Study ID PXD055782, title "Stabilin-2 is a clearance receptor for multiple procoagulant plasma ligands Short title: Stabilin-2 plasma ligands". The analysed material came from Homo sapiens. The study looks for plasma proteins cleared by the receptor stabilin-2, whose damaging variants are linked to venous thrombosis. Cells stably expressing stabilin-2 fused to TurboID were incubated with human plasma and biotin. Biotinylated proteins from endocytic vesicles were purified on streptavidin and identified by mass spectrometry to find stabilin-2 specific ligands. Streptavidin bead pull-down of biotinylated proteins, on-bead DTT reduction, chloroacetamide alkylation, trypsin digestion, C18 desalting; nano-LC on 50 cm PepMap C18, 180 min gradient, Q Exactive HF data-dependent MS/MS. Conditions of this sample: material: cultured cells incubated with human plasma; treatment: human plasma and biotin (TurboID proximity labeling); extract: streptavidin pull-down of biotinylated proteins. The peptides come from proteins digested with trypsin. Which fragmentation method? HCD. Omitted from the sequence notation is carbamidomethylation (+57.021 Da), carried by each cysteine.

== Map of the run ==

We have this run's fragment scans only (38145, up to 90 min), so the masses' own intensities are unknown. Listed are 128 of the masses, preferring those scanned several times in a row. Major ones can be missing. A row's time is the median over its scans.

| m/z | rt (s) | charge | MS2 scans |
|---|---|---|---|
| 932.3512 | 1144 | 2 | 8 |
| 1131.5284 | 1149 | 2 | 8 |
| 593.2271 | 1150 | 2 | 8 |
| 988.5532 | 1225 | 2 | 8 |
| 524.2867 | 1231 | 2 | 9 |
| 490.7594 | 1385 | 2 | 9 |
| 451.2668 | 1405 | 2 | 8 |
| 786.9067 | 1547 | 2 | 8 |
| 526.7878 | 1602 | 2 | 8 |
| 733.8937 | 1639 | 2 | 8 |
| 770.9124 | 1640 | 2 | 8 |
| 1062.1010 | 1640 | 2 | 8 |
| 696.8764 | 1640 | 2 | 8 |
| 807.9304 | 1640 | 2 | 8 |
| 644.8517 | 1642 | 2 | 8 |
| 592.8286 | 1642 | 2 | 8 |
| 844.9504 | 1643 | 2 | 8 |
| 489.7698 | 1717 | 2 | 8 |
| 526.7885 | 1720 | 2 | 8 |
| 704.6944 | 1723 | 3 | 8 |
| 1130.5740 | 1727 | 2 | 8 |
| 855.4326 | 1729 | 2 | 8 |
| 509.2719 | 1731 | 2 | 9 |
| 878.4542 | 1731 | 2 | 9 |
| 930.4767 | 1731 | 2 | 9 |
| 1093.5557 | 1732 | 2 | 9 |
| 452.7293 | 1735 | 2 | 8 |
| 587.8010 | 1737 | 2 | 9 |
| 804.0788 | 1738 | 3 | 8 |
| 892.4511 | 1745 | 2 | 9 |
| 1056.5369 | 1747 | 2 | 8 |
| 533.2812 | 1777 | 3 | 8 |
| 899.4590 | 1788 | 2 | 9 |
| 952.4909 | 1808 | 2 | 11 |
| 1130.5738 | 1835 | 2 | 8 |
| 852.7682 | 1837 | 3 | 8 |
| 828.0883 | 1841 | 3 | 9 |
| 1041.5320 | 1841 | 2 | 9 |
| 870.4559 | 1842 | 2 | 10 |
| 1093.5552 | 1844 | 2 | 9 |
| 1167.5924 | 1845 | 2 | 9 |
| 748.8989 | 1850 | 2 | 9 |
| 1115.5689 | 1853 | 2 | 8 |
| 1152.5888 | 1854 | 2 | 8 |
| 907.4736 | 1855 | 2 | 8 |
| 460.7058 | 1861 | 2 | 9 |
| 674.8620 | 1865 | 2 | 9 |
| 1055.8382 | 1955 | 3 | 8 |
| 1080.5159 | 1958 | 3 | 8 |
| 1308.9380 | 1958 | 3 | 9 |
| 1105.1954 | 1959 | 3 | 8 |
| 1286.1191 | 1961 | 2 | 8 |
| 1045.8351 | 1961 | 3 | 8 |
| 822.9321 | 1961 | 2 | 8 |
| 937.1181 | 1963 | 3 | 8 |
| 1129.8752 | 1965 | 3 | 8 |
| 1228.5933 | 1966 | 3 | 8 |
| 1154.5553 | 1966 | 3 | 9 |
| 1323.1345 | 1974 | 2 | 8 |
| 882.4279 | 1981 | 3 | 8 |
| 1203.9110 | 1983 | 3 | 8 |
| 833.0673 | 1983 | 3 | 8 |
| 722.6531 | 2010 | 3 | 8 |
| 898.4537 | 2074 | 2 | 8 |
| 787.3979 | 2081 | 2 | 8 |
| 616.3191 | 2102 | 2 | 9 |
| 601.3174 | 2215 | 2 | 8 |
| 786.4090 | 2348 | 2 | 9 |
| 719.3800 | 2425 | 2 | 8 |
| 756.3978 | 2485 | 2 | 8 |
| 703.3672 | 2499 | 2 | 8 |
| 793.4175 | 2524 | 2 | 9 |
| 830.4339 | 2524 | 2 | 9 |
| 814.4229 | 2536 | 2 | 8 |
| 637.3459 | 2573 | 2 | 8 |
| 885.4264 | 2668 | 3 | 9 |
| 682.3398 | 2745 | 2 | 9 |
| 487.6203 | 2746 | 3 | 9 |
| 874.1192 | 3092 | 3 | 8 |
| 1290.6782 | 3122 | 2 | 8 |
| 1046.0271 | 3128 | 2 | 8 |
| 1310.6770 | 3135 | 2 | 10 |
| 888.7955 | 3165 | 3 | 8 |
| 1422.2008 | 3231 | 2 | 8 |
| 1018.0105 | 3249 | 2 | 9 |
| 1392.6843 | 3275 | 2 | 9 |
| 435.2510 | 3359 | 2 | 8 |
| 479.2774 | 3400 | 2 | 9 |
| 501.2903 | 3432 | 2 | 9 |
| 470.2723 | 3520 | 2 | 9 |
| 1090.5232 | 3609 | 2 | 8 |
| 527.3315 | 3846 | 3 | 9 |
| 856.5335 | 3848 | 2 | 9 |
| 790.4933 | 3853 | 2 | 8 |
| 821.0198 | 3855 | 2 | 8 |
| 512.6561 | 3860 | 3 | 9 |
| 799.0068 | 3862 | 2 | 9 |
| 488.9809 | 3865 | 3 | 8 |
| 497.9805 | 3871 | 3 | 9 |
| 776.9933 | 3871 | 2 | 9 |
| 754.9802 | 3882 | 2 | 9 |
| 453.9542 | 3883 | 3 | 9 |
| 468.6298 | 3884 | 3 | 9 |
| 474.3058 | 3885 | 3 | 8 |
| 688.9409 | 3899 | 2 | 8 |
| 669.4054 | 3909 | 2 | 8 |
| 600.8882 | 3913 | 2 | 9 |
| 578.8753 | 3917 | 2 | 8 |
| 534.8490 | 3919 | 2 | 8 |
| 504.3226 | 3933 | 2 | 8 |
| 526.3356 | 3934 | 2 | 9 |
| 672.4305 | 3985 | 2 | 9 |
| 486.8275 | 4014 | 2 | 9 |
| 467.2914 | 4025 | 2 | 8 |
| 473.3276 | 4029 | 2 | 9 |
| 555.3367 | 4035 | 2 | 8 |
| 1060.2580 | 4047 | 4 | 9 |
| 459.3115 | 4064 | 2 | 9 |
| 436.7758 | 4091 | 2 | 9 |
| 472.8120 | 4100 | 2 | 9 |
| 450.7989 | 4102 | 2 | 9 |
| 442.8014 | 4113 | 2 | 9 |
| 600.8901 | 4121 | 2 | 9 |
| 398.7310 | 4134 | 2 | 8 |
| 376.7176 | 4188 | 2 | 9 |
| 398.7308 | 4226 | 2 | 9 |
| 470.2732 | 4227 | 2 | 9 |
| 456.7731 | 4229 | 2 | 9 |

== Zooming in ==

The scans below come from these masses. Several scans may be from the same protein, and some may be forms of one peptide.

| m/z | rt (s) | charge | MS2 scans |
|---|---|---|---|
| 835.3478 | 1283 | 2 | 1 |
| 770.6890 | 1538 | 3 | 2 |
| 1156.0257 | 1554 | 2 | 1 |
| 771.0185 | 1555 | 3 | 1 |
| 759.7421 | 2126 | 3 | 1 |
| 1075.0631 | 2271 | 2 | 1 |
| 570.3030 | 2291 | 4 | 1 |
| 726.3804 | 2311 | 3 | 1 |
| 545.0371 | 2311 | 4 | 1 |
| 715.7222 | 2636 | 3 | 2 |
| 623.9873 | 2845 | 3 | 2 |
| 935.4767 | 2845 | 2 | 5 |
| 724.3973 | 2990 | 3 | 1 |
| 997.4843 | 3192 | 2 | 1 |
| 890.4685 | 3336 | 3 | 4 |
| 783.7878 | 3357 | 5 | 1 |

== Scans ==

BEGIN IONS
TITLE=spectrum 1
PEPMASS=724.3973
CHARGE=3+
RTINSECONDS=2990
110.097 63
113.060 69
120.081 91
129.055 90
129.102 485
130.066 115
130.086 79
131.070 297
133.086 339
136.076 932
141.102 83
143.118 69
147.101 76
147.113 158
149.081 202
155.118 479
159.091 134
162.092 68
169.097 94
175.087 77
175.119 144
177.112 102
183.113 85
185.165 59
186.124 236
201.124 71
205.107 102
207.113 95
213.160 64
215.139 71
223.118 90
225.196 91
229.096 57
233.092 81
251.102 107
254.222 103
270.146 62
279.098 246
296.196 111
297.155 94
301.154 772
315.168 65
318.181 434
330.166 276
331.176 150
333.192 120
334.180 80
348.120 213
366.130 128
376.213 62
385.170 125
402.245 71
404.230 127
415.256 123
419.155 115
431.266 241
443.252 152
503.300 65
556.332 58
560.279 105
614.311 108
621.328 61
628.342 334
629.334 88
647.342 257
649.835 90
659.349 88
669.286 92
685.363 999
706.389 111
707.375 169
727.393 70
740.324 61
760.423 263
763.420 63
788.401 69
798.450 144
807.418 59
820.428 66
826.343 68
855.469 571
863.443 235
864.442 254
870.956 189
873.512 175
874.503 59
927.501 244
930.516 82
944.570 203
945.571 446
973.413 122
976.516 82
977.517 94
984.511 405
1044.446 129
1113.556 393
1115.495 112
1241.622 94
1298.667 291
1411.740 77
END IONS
Possible identities: {"[+26.0157]-YKITDIIGKEEGIGPENLR": "85%"}
Protein: Acetyl-CoA carboxylase 1 (ACACA, Q13085)
Ions assigned:
mz,ion
175.12,y1
402.25,y3
628.34,y5
685.36,y6
798.45,y7
855.47,y8
984.51,y9
1113.56,y10
621.33,y11²⁺
1298.67,y12
649.84,y12²⁺
1411.74,y13
706.39,y13²⁺
820.43,y15²⁺
870.96,y16²⁺
927.50,y17²⁺
318.18,b2
431.27,b3
647.34,b5
760.42,b6
873.51,b7
930.52,b8
334.18,y6-H2O²⁺
301.15,b2-NH3
629.33,b5-H2O
315.17,b5-H2O²⁺
763.42,b14-H2O²⁺
162.09,a1
186.12,internal GK
215.14,internal IT
330.17,internal ITD
443.25,internal ITDI
136.08,Y immonium

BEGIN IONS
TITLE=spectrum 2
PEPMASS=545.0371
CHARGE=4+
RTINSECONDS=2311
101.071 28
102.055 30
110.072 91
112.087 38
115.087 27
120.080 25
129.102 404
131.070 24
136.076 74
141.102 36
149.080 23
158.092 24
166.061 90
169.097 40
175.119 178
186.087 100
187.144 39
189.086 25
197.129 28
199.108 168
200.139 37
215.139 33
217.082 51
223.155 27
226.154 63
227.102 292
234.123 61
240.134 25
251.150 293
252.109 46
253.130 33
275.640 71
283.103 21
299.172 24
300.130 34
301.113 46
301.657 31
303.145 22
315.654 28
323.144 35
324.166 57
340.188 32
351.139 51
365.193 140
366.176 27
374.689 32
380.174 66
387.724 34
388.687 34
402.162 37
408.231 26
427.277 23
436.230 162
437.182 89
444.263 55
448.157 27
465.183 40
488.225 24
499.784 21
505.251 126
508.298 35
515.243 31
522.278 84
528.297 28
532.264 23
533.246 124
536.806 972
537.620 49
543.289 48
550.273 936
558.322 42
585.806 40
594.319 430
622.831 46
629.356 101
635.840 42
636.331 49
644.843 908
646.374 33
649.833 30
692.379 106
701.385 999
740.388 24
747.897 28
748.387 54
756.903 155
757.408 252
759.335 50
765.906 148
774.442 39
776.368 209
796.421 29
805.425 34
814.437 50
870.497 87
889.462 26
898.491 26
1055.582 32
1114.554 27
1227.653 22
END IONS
Possible identities: {"IHNANPELTDGQIQAMLRR": "99%"}
Protein: Acetyl-CoA carboxylase 1 (ACACA, Q13085)
Ions assigned:
mz,ion
175.12,y1
774.44,y6
387.72,y6²⁺
444.26,y7²⁺
508.30,y8²⁺
536.81,y9²⁺
594.32,y10²⁺
644.84,y11²⁺
701.39,y12²⁺
765.91,y13²⁺
814.44,y14²⁺
543.29,y14³⁺
251.15,b2
365.19,b3
436.23,b4
550.27,b5
275.64,b5²⁺
324.17,b6²⁺
776.37,b7
388.69,b7²⁺
158.09,y1-NH3
427.28,y3-NH3
558.32,y4-NH3
629.36,y5-NH3
757.41,y6-NH3
870.50,y7-NH3
499.78,y8-NH3²⁺
1055.58,y9-NH3
528.30,y9-NH3²⁺
585.81,y10-NH3²⁺
635.84,y11-H2O²⁺
636.33,y11-NH3²⁺
692.38,y12-H2O²⁺
756.90,y13-H2O²⁺
805.43,y14-H2O²⁺
532.26,b5-H2O
533.25,b5-NH3
315.65,b6-NH3²⁺
759.34,b7-NH3
380.17,b7-NH3²⁺
223.16,a2
522.28,a5
186.09,internal NA
187.14,internal LT-CO
189.09,internal TD-CO
197.13,internal LT-H2O
199.11,internal PE-CO
215.14,internal LT
217.08,internal TD
227.10,internal PE
252.11,internal HN
299.17,internal GQI
300.13,internal NAN
301.11,internal DGQ
323.14,internal HNA
340.19,internal PEL
402.16,internal TDGQ
101.07,Q immonium
102.06,E immonium
110.07,H immonium
112.09,R-NH3 immonium

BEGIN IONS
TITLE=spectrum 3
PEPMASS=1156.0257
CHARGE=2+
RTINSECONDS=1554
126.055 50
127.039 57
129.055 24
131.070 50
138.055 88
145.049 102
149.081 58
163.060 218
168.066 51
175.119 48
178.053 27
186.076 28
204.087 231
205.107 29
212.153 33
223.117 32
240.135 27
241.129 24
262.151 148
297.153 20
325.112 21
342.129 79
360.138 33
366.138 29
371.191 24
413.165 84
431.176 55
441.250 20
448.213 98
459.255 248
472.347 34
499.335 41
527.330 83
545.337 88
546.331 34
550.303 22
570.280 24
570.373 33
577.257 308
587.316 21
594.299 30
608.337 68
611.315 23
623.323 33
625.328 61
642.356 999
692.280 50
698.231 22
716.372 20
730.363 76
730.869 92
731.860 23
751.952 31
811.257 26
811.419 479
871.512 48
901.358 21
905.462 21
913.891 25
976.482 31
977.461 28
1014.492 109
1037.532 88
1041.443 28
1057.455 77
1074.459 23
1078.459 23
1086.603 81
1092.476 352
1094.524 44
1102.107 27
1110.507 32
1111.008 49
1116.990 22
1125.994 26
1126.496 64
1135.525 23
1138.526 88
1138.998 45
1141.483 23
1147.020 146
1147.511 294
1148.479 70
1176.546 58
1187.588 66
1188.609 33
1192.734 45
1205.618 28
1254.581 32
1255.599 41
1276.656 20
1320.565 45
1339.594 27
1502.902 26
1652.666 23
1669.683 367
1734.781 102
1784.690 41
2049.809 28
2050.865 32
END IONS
Possible identities: {"RVSALN[+0.9840]SVHCEHVEDEGESR": "90%"}
Protein: Acetyl-CoA carboxylase 1 (ACACA, Q13085)
Ions assigned:
mz,ion
175.12,y1
262.15,y2
448.21,y4
577.26,y5
692.28,y6
1057.46,y9
1669.68,y14
1784.69,y15
527.33,b5
642.36,b6
1254.58,b11
1734.78,b15
1652.67,y14-NH3
625.33,b6-NH3
811.42,b8-NH3
499.34,a5
1147.02,precursor-H2O²⁺
1147.51,precursor-NH3²⁺

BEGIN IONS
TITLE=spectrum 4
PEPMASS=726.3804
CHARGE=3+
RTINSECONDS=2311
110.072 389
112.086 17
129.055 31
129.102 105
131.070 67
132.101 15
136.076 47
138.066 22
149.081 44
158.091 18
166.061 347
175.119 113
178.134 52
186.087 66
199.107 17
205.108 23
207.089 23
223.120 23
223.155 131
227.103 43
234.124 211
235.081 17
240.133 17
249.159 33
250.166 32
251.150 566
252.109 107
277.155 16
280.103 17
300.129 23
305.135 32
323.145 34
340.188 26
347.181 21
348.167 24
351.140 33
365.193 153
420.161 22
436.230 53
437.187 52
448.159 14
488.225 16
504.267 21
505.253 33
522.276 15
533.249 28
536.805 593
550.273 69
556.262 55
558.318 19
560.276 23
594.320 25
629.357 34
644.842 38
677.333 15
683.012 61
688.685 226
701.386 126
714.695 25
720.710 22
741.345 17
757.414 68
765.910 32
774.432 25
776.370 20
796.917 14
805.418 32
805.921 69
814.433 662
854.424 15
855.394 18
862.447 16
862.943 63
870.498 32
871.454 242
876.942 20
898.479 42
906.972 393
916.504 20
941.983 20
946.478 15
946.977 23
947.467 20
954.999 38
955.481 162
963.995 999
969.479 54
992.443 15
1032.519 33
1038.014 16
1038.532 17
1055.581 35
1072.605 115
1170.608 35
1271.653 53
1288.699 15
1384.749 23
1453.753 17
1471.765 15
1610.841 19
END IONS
Same neutral mass as scan 2, at another charge and at about the same time. Recurring here: scan 2's b7, y1, y9²⁺, y10²⁺, y11²⁺, y12²⁺, y13²⁺ and y14²⁺.
Possible identities: {"IHNANPELTDGQIQAMLRR": "99%"}
Protein: Acetyl-CoA carboxylase 1 (ACACA, Q13085)
Ions assigned:
mz,ion
175.12,y1
1072.61,y9
536.81,y9²⁺
594.32,y10²⁺
644.84,y11²⁺
701.39,y12²⁺
765.91,y13²⁺
814.43,y14²⁺
871.45,y15²⁺
906.97,y16²⁺
964.00,y17²⁺
1032.52,y18²⁺
688.69,y18³⁺
251.15,b2
365.19,b3
436.23,b4
550.27,b5
776.37,b7
158.09,y1-NH3
558.32,y4-NH3
629.36,y5-NH3
757.41,y6-NH3
870.50,y7-NH3
1055.58,y9-NH3
1170.61,y10-NH3
1271.65,y11-NH3
1610.84,y14-NH3
805.92,y14-NH3²⁺
862.45,y15-H2O²⁺
862.94,y15-NH3²⁺
955.48,y17-NH3²⁺
347.18,b3-H2O
348.17,b3-NH3
533.25,b5-NH3
223.16,a2
522.28,a5
720.71,precursor-NH3³⁺
186.09,internal NA
199.11,internal PE-CO
227.10,internal PE
252.11,internal HN
300.13,internal NAN
323.15,internal HNA
340.19,internal PEL
437.19,internal HNAN
556.26,internal PELTD
110.07,H immonium
112.09,R-NH3 immonium

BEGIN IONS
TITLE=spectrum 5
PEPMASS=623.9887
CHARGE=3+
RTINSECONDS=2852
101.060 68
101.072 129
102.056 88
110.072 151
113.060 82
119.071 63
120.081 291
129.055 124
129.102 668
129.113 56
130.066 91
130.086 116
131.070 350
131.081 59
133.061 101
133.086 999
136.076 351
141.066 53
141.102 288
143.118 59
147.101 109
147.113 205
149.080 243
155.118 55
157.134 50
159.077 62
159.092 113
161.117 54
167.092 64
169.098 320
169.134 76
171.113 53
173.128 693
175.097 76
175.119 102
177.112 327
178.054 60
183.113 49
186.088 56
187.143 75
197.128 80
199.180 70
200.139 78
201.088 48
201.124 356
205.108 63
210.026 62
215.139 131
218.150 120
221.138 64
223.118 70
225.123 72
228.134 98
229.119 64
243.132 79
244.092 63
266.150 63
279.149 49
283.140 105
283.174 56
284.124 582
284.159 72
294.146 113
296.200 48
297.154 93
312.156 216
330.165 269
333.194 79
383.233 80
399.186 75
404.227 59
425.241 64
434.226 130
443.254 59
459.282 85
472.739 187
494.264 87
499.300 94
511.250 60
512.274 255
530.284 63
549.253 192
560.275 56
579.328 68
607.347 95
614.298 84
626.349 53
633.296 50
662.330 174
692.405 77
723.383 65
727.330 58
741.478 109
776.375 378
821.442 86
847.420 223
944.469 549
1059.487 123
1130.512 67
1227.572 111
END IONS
Possible identities: {"TVELSIPADPANLDSEAK": "99%"}
Protein: Acetyl-CoA carboxylase 1 (ACACA, Q13085)
Ions assigned:
mz,ion
147.11,y1
218.15,y2
434.23,y4
549.25,y5
662.33,y6
776.38,y7
847.42,y8
944.47,y9
472.74,y9²⁺
1059.49,y10
1227.57,y12
614.30,y12²⁺
201.12,b2
330.17,b3
443.25,b4
530.28,b5
129.10,y1-H2O
130.09,y1-NH3
200.14,y2-H2O
183.11,b2-H2O
312.16,b3-H2O
425.24,b4-H2O
512.27,b5-H2O
173.13,a2
283.14,internal PAN
284.12,internal PAD
511.25,internal PANLD
102.06,E immonium

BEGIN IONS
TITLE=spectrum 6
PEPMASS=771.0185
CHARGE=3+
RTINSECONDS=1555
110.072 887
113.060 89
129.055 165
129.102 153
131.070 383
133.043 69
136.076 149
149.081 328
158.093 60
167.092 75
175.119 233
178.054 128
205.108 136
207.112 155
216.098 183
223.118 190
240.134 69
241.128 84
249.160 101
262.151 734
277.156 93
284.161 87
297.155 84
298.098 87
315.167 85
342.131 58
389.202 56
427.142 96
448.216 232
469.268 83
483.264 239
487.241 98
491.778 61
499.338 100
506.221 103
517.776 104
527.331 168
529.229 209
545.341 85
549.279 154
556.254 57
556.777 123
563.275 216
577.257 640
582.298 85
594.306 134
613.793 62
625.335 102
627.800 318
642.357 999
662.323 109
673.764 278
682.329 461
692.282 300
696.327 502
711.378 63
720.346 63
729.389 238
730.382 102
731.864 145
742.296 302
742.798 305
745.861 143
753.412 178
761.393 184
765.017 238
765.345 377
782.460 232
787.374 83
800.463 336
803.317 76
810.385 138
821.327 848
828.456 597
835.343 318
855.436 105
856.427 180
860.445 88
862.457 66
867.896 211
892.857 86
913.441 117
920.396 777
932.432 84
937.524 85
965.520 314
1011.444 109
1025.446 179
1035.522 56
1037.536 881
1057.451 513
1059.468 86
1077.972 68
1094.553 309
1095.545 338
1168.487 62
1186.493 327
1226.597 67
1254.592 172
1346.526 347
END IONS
Same neutral mass as scan 3, in a different charge state and at about the same time. Recurring here: that scan's b6, b11, y1, y2, y4, y5, y6 and y9.
Possible identities: {"RVSALN[+0.9840]SVHCEHVEDEGESR": "99%"}
Protein: Acetyl-CoA carboxylase 1 (ACACA, Q13085)
Ions assigned:
mz,ion
175.12,y1
262.15,y2
448.22,y4
577.26,y5
692.28,y6
821.33,y7
920.40,y8
1057.45,y9
529.23,y9²⁺
1186.49,y10
1346.53,y11
673.76,y11²⁺
742.30,y12²⁺
835.34,y14²⁺
892.86,y15²⁺
1077.97,y19²⁺
527.33,b5
642.36,b6
729.39,b7
828.46,b8
965.52,b9
483.26,b9²⁺
563.28,b10²⁺
1254.59,b11
627.80,b11²⁺
696.33,b12²⁺
745.86,b13²⁺
810.39,b14²⁺
867.90,b15²⁺
1025.45,b18²⁺
158.09,y1-NH3
216.10,y4-NH3²⁺
803.32,y7-H2O
1168.49,y10-H2O
625.34,b6-NH3
711.38,b7-H2O
499.34,a5
800.46,a8
937.52,a9
1226.60,a11
765.02,precursor-H2O³⁺
765.35,precursor-NH3³⁺
298.10,internal HC
427.14,internal HCE
110.07,H immonium
133.04,C(cam) immonium
742.80,y12²⁺ iso1

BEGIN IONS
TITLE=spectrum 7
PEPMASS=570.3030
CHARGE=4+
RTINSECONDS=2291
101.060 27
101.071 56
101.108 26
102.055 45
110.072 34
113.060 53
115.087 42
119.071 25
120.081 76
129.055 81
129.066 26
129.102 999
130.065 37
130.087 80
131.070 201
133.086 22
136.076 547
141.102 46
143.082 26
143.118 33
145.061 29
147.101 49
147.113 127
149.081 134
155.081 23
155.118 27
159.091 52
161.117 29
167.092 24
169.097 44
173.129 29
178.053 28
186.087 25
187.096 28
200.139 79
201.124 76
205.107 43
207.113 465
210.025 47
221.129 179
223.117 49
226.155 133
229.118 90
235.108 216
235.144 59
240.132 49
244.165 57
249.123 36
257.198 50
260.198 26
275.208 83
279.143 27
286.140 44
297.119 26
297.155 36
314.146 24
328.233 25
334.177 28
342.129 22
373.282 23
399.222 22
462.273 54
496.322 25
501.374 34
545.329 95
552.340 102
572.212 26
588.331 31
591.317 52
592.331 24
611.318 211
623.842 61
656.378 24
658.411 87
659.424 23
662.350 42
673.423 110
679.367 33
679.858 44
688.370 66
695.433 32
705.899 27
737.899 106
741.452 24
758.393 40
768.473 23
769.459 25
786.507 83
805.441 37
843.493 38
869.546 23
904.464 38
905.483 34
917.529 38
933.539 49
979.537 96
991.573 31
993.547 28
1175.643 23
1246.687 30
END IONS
Possible identities: none found

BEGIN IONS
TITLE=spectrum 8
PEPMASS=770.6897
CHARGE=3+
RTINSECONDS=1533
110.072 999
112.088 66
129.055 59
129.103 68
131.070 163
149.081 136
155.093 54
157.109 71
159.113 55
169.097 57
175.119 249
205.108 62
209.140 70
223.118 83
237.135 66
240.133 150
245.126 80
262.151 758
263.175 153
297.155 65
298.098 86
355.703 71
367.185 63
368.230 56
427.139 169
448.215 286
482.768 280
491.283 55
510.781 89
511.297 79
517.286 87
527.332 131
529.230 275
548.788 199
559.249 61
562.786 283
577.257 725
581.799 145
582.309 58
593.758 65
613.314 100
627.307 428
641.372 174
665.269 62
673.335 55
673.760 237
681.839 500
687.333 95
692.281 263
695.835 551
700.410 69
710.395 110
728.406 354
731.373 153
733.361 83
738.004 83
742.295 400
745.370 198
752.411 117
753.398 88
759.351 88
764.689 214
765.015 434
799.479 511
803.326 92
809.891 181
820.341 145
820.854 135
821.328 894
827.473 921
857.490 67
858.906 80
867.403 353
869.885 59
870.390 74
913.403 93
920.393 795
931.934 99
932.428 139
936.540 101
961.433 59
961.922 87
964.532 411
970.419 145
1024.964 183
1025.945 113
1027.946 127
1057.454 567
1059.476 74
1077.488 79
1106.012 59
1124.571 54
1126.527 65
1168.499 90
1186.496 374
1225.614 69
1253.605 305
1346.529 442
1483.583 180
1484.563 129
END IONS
Against scan 6, the neutral mass is about 0.99 Da lighter. Recurring here: that scan's y6, y7, y8, y9, y9²⁺, y10, y11 and y12²⁺. Shifted by that mass, divided by the ion's charge: scan 6's b6 to 641.37, b7 to 728.41, b8 to 827.47, b9 to 964.53, b9²⁺ to 482.77.
Possible identities: {"RVSALNSVHCEHVEDEGESR": "99%"}
Protein: Acetyl-CoA carboxylase 1 (ACACA, Q13085)
Ions assigned:
mz,ion
175.12,y1
262.15,y2
448.22,y4
577.26,y5
692.28,y6
821.33,y7
920.39,y8
1057.45,y9
529.23,y9²⁺
1186.50,y10
593.76,y10²⁺
1346.53,y11
1483.58,y12
742.30,y12²⁺
1027.95,y18²⁺
1077.49,y19²⁺
527.33,b5
641.37,b6
728.41,b7
827.47,b8
964.53,b9
482.77,b9²⁺
1124.57,b10
562.79,b10²⁺
1253.61,b11
627.31,b11²⁺
695.84,b12²⁺
745.37,b13²⁺
809.89,b14²⁺
867.40,b15²⁺
931.93,b16²⁺
1024.96,b18²⁺
157.11,y1-H2O
245.13,y2-NH3
559.25,y5-H2O
710.40,b7-H2O
355.70,b7-H2O²⁺
1059.48,b19-H2O²⁺
700.41,a7
799.48,a8
936.54,a9
1225.61,a11
764.69,precursor-H2O³⁺
765.02,precursor-NH3³⁺
209.14,internal VH-CO
237.14,internal VH
298.10,internal HC
427.14,internal HCE
110.07,H immonium
112.09,R-NH3 immonium
932.43,b16²⁺ iso1

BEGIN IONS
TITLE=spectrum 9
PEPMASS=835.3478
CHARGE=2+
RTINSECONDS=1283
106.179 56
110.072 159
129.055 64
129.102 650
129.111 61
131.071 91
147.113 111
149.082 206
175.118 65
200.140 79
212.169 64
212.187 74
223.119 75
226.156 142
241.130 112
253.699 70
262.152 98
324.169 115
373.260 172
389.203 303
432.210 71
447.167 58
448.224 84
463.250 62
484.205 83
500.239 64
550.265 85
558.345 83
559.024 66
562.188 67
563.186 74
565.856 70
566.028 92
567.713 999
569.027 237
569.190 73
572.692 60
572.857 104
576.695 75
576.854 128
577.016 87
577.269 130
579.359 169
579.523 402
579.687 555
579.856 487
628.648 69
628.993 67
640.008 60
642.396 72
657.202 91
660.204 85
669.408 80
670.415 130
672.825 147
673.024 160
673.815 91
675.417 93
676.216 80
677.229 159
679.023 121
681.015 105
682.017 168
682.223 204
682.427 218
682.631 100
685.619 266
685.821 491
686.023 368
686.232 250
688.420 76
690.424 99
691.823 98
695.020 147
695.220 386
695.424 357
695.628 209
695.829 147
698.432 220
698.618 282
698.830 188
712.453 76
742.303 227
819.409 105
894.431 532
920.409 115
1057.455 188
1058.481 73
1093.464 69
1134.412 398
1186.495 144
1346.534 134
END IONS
Against scan 8, this peptide measures about 640.37 Da lighter. Shared peaks include scan 8's y1, y2, y8, y9, y10, y11 and y12²⁺. Moved by the same mass: that scan's b9 to 324.17 (b3 here), b10 to 484.21 (b4 here).
Possible identities: {"SVHCEHVEDEGESR": "85%"}
Protein: Acetyl-CoA carboxylase 1 (ACACA, Q13085)
Ions assigned:
mz,ion
175.12,y1
262.15,y2
920.41,y8
1057.46,y9
1186.50,y10
1346.53,y11
742.30,y12²⁺
324.17,b3
484.21,b4
110.07,H immonium

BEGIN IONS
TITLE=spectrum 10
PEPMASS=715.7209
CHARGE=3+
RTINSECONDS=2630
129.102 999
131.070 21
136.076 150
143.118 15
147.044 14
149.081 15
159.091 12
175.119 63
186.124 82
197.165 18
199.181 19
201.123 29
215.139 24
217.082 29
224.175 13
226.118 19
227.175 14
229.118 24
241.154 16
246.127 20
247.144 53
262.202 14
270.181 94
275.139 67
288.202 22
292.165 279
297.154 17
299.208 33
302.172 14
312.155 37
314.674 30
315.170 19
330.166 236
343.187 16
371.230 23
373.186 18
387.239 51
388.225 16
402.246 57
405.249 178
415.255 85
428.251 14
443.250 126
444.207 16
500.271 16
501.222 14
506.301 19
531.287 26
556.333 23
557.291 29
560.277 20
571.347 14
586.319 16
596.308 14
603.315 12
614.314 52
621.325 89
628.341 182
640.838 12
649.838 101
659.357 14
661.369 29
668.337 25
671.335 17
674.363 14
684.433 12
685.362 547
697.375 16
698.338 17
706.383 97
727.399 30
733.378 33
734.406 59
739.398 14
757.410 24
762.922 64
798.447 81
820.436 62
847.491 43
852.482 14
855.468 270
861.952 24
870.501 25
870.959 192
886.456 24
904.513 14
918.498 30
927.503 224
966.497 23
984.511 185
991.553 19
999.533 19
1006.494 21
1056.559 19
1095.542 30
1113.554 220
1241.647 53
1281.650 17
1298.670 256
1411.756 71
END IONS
Relative to scan 1, this peptide measures about 26.03 Da lighter. Recurring here: scan 1's y10, y12, y12²⁺, y13, y13²⁺, y15²⁺, y16²⁺ and y17²⁺. Moved by the same mass: that scan's b5 to 621.33, b6 to 734.41, b7 to 847.49.
Possible identities: {"YKITDIIGKEEGIGPENLR": "99%"}
Protein: Acetyl-CoA carboxylase 1 (ACACA, Q13085)
Ions assigned:
mz,ion
175.12,y1
288.20,y2
402.25,y3
531.29,y4
628.34,y5
314.67,y5²⁺
685.36,y6
343.19,y6²⁺
798.45,y7
855.47,y8
984.51,y9
1113.55,y10
1241.65,y11
1298.67,y12
649.84,y12²⁺
1411.76,y13
706.38,y13²⁺
762.92,y14²⁺
820.44,y15²⁺
870.96,y16²⁺
927.50,y17²⁺
991.55,y18²⁺
661.37,y18³⁺
292.17,b2
405.25,b3
506.30,b4
621.33,b5
734.41,b6
847.49,b7
904.51,b8
674.36,b12²⁺
668.34,y6-NH3
966.50,y9-H2O
1095.54,y10-H2O
1281.65,y12-NH3
640.84,y12-H2O²⁺
697.38,y13-H2O²⁺
861.95,y16-H2O²⁺
918.50,y17-H2O²⁺
275.14,b2-NH3
387.24,b3-H2O
388.23,b3-NH3
603.32,b5-H2O
186.12,internal GK
199.18,internal II-CO
201.12,internal DI-CO
215.14,internal IT
217.08,internal TD
227.18,internal II
229.12,internal DI
299.21,internal IGK
312.16,internal ITD-H2O
330.17,internal ITD
428.25,internal IGKE
443.25,internal ITDI
444.21,internal GKEE
136.08,Y immonium

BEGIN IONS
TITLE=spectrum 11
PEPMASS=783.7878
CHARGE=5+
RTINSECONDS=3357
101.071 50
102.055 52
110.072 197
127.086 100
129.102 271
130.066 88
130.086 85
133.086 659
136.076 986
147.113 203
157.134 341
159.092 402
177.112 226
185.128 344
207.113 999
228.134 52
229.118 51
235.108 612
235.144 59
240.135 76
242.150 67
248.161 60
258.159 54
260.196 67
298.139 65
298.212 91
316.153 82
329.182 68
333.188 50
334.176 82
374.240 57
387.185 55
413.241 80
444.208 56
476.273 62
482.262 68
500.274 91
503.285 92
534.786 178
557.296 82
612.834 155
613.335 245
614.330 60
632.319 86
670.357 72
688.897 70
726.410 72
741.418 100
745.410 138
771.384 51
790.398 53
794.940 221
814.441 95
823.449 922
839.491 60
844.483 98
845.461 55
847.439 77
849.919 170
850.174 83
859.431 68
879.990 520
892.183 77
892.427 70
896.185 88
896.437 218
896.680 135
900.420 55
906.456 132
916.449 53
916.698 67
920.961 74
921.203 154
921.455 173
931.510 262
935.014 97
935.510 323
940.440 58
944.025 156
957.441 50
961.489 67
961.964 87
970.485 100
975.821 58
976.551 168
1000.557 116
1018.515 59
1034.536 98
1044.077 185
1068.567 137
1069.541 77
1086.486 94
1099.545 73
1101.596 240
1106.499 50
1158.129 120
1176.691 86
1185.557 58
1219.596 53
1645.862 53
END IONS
Possible identities: {"AYVWDNNKDLAEWLEKQLTEEDGVHSVIEENIK": "99%"}
Protein: Acetyl-CoA carboxylase 1 (ACACA, Q13085)
Ions assigned:
mz,ion
147.11,y1
260.20,y2
374.24,y3
503.29,y4
632.32,y5
745.41,y6
844.48,y7
931.51,y8
1068.57,y9
534.79,y9²⁺
612.83,y11²⁺
670.36,y12²⁺
849.92,y15²⁺
906.46,y16²⁺
970.49,y17²⁺
1034.54,y18²⁺
235.11,b2
334.18,b3
1106.50,b9
1219.60,b10
859.43,b21³⁺
129.10,y1-H2O
130.09,y1-NH3
790.40,y14-H2O²⁺
961.49,y17-H2O²⁺
961.96,y17-NH3²⁺
207.11,a2
101.07,Q immonium
102.06,E immonium
110.07,H immonium
136.08,Y immonium
159.09,W immonium

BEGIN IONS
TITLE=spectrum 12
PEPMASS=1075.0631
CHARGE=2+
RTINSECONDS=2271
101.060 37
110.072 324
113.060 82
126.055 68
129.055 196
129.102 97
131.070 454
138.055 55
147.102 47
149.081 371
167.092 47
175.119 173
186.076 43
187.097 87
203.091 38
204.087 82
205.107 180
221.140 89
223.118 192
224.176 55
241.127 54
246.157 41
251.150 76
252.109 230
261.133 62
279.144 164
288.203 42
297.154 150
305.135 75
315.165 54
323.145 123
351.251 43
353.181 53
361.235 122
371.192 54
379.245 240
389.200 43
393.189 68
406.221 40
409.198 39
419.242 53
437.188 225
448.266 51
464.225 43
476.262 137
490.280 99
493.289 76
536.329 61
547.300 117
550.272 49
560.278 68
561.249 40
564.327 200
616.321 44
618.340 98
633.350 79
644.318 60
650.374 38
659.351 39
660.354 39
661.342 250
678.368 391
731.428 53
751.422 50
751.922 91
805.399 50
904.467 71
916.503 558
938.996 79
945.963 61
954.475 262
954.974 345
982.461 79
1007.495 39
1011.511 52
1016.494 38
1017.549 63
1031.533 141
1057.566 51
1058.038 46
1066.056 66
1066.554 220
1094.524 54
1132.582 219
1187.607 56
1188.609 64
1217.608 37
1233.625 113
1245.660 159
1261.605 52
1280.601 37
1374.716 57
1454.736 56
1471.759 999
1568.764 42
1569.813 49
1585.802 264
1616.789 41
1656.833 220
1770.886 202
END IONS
Possible identities: {"KIHNANPELTDGQIQAMLR": "99%"}
Protein: Acetyl-CoA carboxylase 1 (ACACA, Q13085)
Ions assigned:
mz,ion
175.12,y1
288.20,y2
419.24,y3
490.28,y4
618.34,y5
731.43,y6
916.50,y8
1031.53,y9
1132.58,y10
1245.66,y11
1374.72,y12
1471.76,y13
1585.80,y14
1656.83,y15
1770.89,y16
954.48,y17²⁺
379.25,b3
493.29,b4
564.33,b5
678.37,b6
904.47,b8
1017.55,b9
1233.63,b11
1454.74,y13-NH3
1568.76,y14-NH3
945.96,y17-NH3²⁺
224.18,b2-H2O
361.24,b3-H2O
476.26,b4-NH3
547.30,b5-NH3
660.35,b6-H2O
661.34,b6-NH3
351.25,a3
536.33,a5
650.37,a6
1066.06,precursor-H2O²⁺
1066.55,precursor-NH3²⁺
251.15,internal IH
252.11,internal HN
323.15,internal HNA
437.19,internal HNAN
110.07,H immonium
954.97,y17²⁺ iso1

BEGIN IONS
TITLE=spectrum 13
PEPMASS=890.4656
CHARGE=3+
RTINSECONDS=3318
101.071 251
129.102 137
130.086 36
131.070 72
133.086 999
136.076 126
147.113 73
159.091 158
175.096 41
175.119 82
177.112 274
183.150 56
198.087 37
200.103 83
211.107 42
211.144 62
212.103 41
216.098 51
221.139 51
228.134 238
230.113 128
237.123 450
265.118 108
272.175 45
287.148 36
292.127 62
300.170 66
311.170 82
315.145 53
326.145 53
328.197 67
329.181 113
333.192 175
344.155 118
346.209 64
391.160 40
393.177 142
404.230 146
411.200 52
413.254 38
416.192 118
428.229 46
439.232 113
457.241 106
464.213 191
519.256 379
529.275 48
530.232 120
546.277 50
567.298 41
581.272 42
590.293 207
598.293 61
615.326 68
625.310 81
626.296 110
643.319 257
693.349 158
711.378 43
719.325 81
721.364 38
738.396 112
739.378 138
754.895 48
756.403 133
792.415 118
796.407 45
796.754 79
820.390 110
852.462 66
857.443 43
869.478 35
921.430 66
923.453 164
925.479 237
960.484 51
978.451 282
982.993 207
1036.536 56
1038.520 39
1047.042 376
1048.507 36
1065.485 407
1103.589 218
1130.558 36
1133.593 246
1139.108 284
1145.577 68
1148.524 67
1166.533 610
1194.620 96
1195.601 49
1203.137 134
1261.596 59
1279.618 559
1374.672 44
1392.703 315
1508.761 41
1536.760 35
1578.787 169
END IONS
Possible identities: {"TYQAIKDFNREGLPLMVFANWR": "90%"}
Protein: Acetyl-CoA carboxylase 1 (ACACA, Q13085)
Ions assigned:
mz,ion
175.12,y1
546.28,y4
693.35,y5
792.42,y6
923.45,y7
1036.54,y8
1133.59,y9
567.30,y9²⁺
925.48,y15²⁺
982.99,y16²⁺
1047.04,y17²⁺
1103.59,y18²⁺
1139.11,y19²⁺
1203.14,y20²⁺
265.12,b2
393.18,b3
464.21,b4
615.33,y10-NH3²⁺
1038.52,y17-NH3²⁺
1194.62,y20-NH3²⁺
237.12,a2
101.07,Q immonium
136.08,Y immonium
159.09,W immonium

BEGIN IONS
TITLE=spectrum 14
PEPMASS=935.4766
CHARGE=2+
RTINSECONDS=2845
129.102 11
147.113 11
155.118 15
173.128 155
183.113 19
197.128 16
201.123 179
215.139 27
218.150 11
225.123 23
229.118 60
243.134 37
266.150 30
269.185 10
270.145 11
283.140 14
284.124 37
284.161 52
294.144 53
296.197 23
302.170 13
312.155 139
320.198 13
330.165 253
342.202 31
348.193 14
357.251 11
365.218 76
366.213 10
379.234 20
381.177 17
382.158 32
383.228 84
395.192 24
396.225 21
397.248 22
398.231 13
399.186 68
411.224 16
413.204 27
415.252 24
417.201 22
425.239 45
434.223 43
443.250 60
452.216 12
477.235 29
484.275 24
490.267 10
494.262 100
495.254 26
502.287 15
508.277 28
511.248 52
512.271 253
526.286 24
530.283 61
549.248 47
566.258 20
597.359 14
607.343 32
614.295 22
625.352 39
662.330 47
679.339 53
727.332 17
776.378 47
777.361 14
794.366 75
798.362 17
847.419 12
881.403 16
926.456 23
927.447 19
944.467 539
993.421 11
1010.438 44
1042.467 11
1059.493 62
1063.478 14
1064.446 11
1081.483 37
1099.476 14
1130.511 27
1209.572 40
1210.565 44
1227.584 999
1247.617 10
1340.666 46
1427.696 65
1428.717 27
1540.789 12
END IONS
Same neutral mass as scan 5, at another charge and at about the same time. Recurring here: scan 5's y5, y6, y7, y8, y9, y10, y12 and y12²⁺.
Possible identities: {"TVELSIPADPANLDSEAK": "99%"}
Protein: Acetyl-CoA carboxylase 1 (ACACA, Q13085)
Ions assigned:
mz,ion
147.11,y1
218.15,y2
434.22,y4
549.25,y5
662.33,y6
776.38,y7
847.42,y8
944.47,y9
1059.49,y10
1227.58,y12
614.30,y12²⁺
1340.67,y13
1427.70,y14
1540.79,y15
201.12,b2
330.17,b3
443.25,b4
530.28,b5
129.10,y1-H2O
417.20,y4-NH3
927.45,y9-NH3
1042.47,y10-NH3
1209.57,y12-H2O
1210.57,y12-NH3
183.11,b2-H2O
312.16,b3-H2O
425.24,b4-H2O
512.27,b5-H2O
625.35,b6-H2O
173.13,a2
302.17,a3
415.25,a4
502.29,a5
215.14,internal EL-CO
225.12,internal EL-H2O
229.12,internal VE
243.13,internal EL
283.14,internal PAN
284.12,internal PAD
342.20,internal VEL
381.18,internal PADP
396.23,internal PANL
452.22,internal PADPA
511.25,internal PANLD
566.26,internal PADPAN

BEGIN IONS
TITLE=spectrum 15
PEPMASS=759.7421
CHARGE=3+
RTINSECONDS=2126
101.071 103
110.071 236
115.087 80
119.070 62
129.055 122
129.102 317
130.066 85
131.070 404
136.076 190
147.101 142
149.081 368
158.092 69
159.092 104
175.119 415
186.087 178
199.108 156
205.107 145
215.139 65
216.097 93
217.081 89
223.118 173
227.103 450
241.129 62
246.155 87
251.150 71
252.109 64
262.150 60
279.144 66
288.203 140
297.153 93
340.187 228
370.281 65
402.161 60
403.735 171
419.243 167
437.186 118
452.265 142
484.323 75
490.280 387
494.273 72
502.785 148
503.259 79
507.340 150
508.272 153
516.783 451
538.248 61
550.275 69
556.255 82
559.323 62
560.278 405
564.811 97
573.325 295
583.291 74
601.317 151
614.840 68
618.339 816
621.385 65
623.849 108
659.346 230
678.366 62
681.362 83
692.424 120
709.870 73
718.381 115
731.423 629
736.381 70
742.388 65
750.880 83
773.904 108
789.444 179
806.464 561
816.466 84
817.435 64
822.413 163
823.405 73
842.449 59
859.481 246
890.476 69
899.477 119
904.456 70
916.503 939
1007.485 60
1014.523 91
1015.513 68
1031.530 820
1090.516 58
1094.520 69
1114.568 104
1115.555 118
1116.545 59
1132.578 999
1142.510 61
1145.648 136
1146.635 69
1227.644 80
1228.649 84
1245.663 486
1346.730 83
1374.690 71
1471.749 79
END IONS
Compared with scan 12, the neutral mass is about 128.09 Da heavier. The peaks in common include that scan's y4, y5, y6, y8, y9, y10, y11 and y13. Shifted by that mass: scan 12's b3 to 507.34 (b4 here), b4 to 621.39 (b5 here), b5 to 692.42 (b6 here), b6 to 806.46 (b7 here), b9 to 1145.65 (b10 here).
Possible identities: {"KKIHNANPELTDGQIQAMLR": "99%"}
Protein: Acetyl-CoA carboxylase 1 (ACACA, Q13085)
Ions assigned:
mz,ion
175.12,y1
288.20,y2
419.24,y3
490.28,y4
618.34,y5
731.42,y6
859.48,y7
916.50,y8
1031.53,y9
1132.58,y10
1245.66,y11
1471.75,y13
736.38,y13²⁺
129.10,b2²⁺
370.28,b3
507.34,b4
621.39,b5
692.42,b6
806.46,b7
403.74,b7²⁺
452.27,b8²⁺
516.78,b9²⁺
1145.65,b10
573.33,b10²⁺
623.85,b11²⁺
681.36,b12²⁺
709.87,b13²⁺
773.90,b14²⁺
158.09,y1-NH3
601.32,y5-NH3
842.45,y7-NH3
899.48,y8-NH3
1114.57,y10-H2O
1115.56,y10-NH3
1227.64,y11-H2O
789.44,b7-NH3
508.27,b9-NH3²⁺
564.81,b10-NH3²⁺
614.84,b11-H2O²⁺
186.09,internal NA
199.11,internal PE-CO
215.14,internal LT
217.08,internal TD
227.10,internal PE
251.15,internal IH
252.11,internal HN
340.19,internal PEL
402.16,internal TDGQ
437.19,internal HNAN
101.07,Q immonium
110.07,H immonium
1228.65,y11-H2O iso1

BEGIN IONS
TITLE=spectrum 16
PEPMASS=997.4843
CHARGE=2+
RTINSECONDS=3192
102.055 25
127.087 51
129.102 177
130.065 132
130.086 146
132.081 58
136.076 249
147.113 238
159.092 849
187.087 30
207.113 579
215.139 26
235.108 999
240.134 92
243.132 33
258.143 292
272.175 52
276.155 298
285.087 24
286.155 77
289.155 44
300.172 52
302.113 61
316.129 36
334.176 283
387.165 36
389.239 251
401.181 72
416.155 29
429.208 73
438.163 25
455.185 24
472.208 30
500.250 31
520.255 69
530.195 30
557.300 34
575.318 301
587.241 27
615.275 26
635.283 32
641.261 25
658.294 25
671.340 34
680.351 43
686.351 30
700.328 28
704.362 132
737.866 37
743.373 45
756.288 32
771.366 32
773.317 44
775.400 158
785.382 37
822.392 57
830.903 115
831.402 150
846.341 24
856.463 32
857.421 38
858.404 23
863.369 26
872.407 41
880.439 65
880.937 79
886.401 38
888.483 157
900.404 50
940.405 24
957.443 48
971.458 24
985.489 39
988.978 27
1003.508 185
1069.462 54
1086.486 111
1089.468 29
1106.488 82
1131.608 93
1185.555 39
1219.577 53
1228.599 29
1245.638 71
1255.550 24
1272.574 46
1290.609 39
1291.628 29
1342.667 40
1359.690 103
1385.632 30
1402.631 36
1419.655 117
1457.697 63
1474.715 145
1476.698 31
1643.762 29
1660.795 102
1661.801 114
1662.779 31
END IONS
Relative to scan 11, this peptide measures about 1920.95 Da lighter. Recurring here: that scan's b2, b3, b9, b10 and y1.
Possible identities: {"AYVWDNNKDLAEWLEK": "99%"}
Protein: Acetyl-CoA carboxylase 1 (ACACA, Q13085)
Ions assigned:
mz,ion
147.11,y1
276.16,y2
389.24,y3
575.32,y4
704.36,y5
775.40,y6
888.48,y7
1003.51,y8
1131.61,y9
1245.64,y10
1359.69,y11
680.35,y11²⁺
1474.72,y12
737.87,y12²⁺
1660.80,y13
830.90,y13²⁺
880.44,y14²⁺
235.11,b2
334.18,b3
520.26,b4
635.28,b5
863.37,b7
1106.49,b9
1219.58,b10
1290.61,b11
1419.66,b12
129.10,y1-H2O
130.09,y1-NH3
258.14,y2-H2O
686.35,y5-H2O
1342.67,y11-NH3
671.34,y11-H2O²⁺
1457.70,y12-NH3
1643.76,y13-NH3
822.39,y13-NH3²⁺
846.34,b7-NH3
1089.47,b9-NH3
1402.63,b12-NH3
207.11,a2
988.98,precursor-NH3²⁺
215.14,internal LE-CO
243.13,internal LE
272.18,internal WL-CO
286.16,internal VW
300.17,internal WL
302.11,internal WD
316.13,internal EW
387.17,internal AEW
401.18,internal VWD
416.16,internal WDN
500.25,internal LAEW
102.06,E immonium
136.08,Y immonium
159.09,W immonium
831.40,y13²⁺ iso1
880.94,y14²⁺ iso1
1661.80,y13 iso1

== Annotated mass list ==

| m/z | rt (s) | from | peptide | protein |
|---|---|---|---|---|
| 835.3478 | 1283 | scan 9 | SVHCEHVEDEGESR | ACACA |
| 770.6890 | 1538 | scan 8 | RVSALNSVHCEHVEDEGESR | ACACA |
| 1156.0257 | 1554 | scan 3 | RVSALN[+0.9840]SVHCEHVEDEGESR | ACACA |
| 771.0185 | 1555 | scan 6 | RVSALN[+0.9840]SVHCEHVEDEGESR | ACACA |
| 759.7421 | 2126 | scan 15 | KKIHNANPELTDGQIQAMLR | ACACA |
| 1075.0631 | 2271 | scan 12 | KIHNANPELTDGQIQAMLR | ACACA |
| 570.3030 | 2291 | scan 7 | unlabelled | - |
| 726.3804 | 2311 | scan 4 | IHNANPELTDGQIQAMLRR | ACACA |
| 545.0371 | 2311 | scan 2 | IHNANPELTDGQIQAMLRR | ACACA |
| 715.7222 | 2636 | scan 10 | YKITDIIGKEEGIGPENLR | ACACA |
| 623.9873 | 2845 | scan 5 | TVELSIPADPANLDSEAK | ACACA |
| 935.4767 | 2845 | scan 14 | TVELSIPADPANLDSEAK | ACACA |
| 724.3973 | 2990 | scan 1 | [+26.0157]-YKITDIIGKEEGIGPENLR | ACACA |
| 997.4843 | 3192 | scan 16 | AYVWDNNKDLAEWLEK | ACACA |
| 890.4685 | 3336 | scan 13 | TYQAIKDFNREGLPLMVFANWR | ACACA |
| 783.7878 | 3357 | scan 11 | AYVWDNNKDLAEWLEKQLTEEDGVHSVIEENIK | ACACA |

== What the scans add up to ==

- Scans 1, 2, 3, 4, 5, 6, 8, 9, 10, 11, 12, 13, 14, 15 and 16: 10 peptides of Acetyl-CoA carboxylase 1 (ACACA, Q13085). These scans cover residues 1760-1798, 1992-2009, 2026-2047, 2230-2250 and 2261-2293 of its 2346 residues.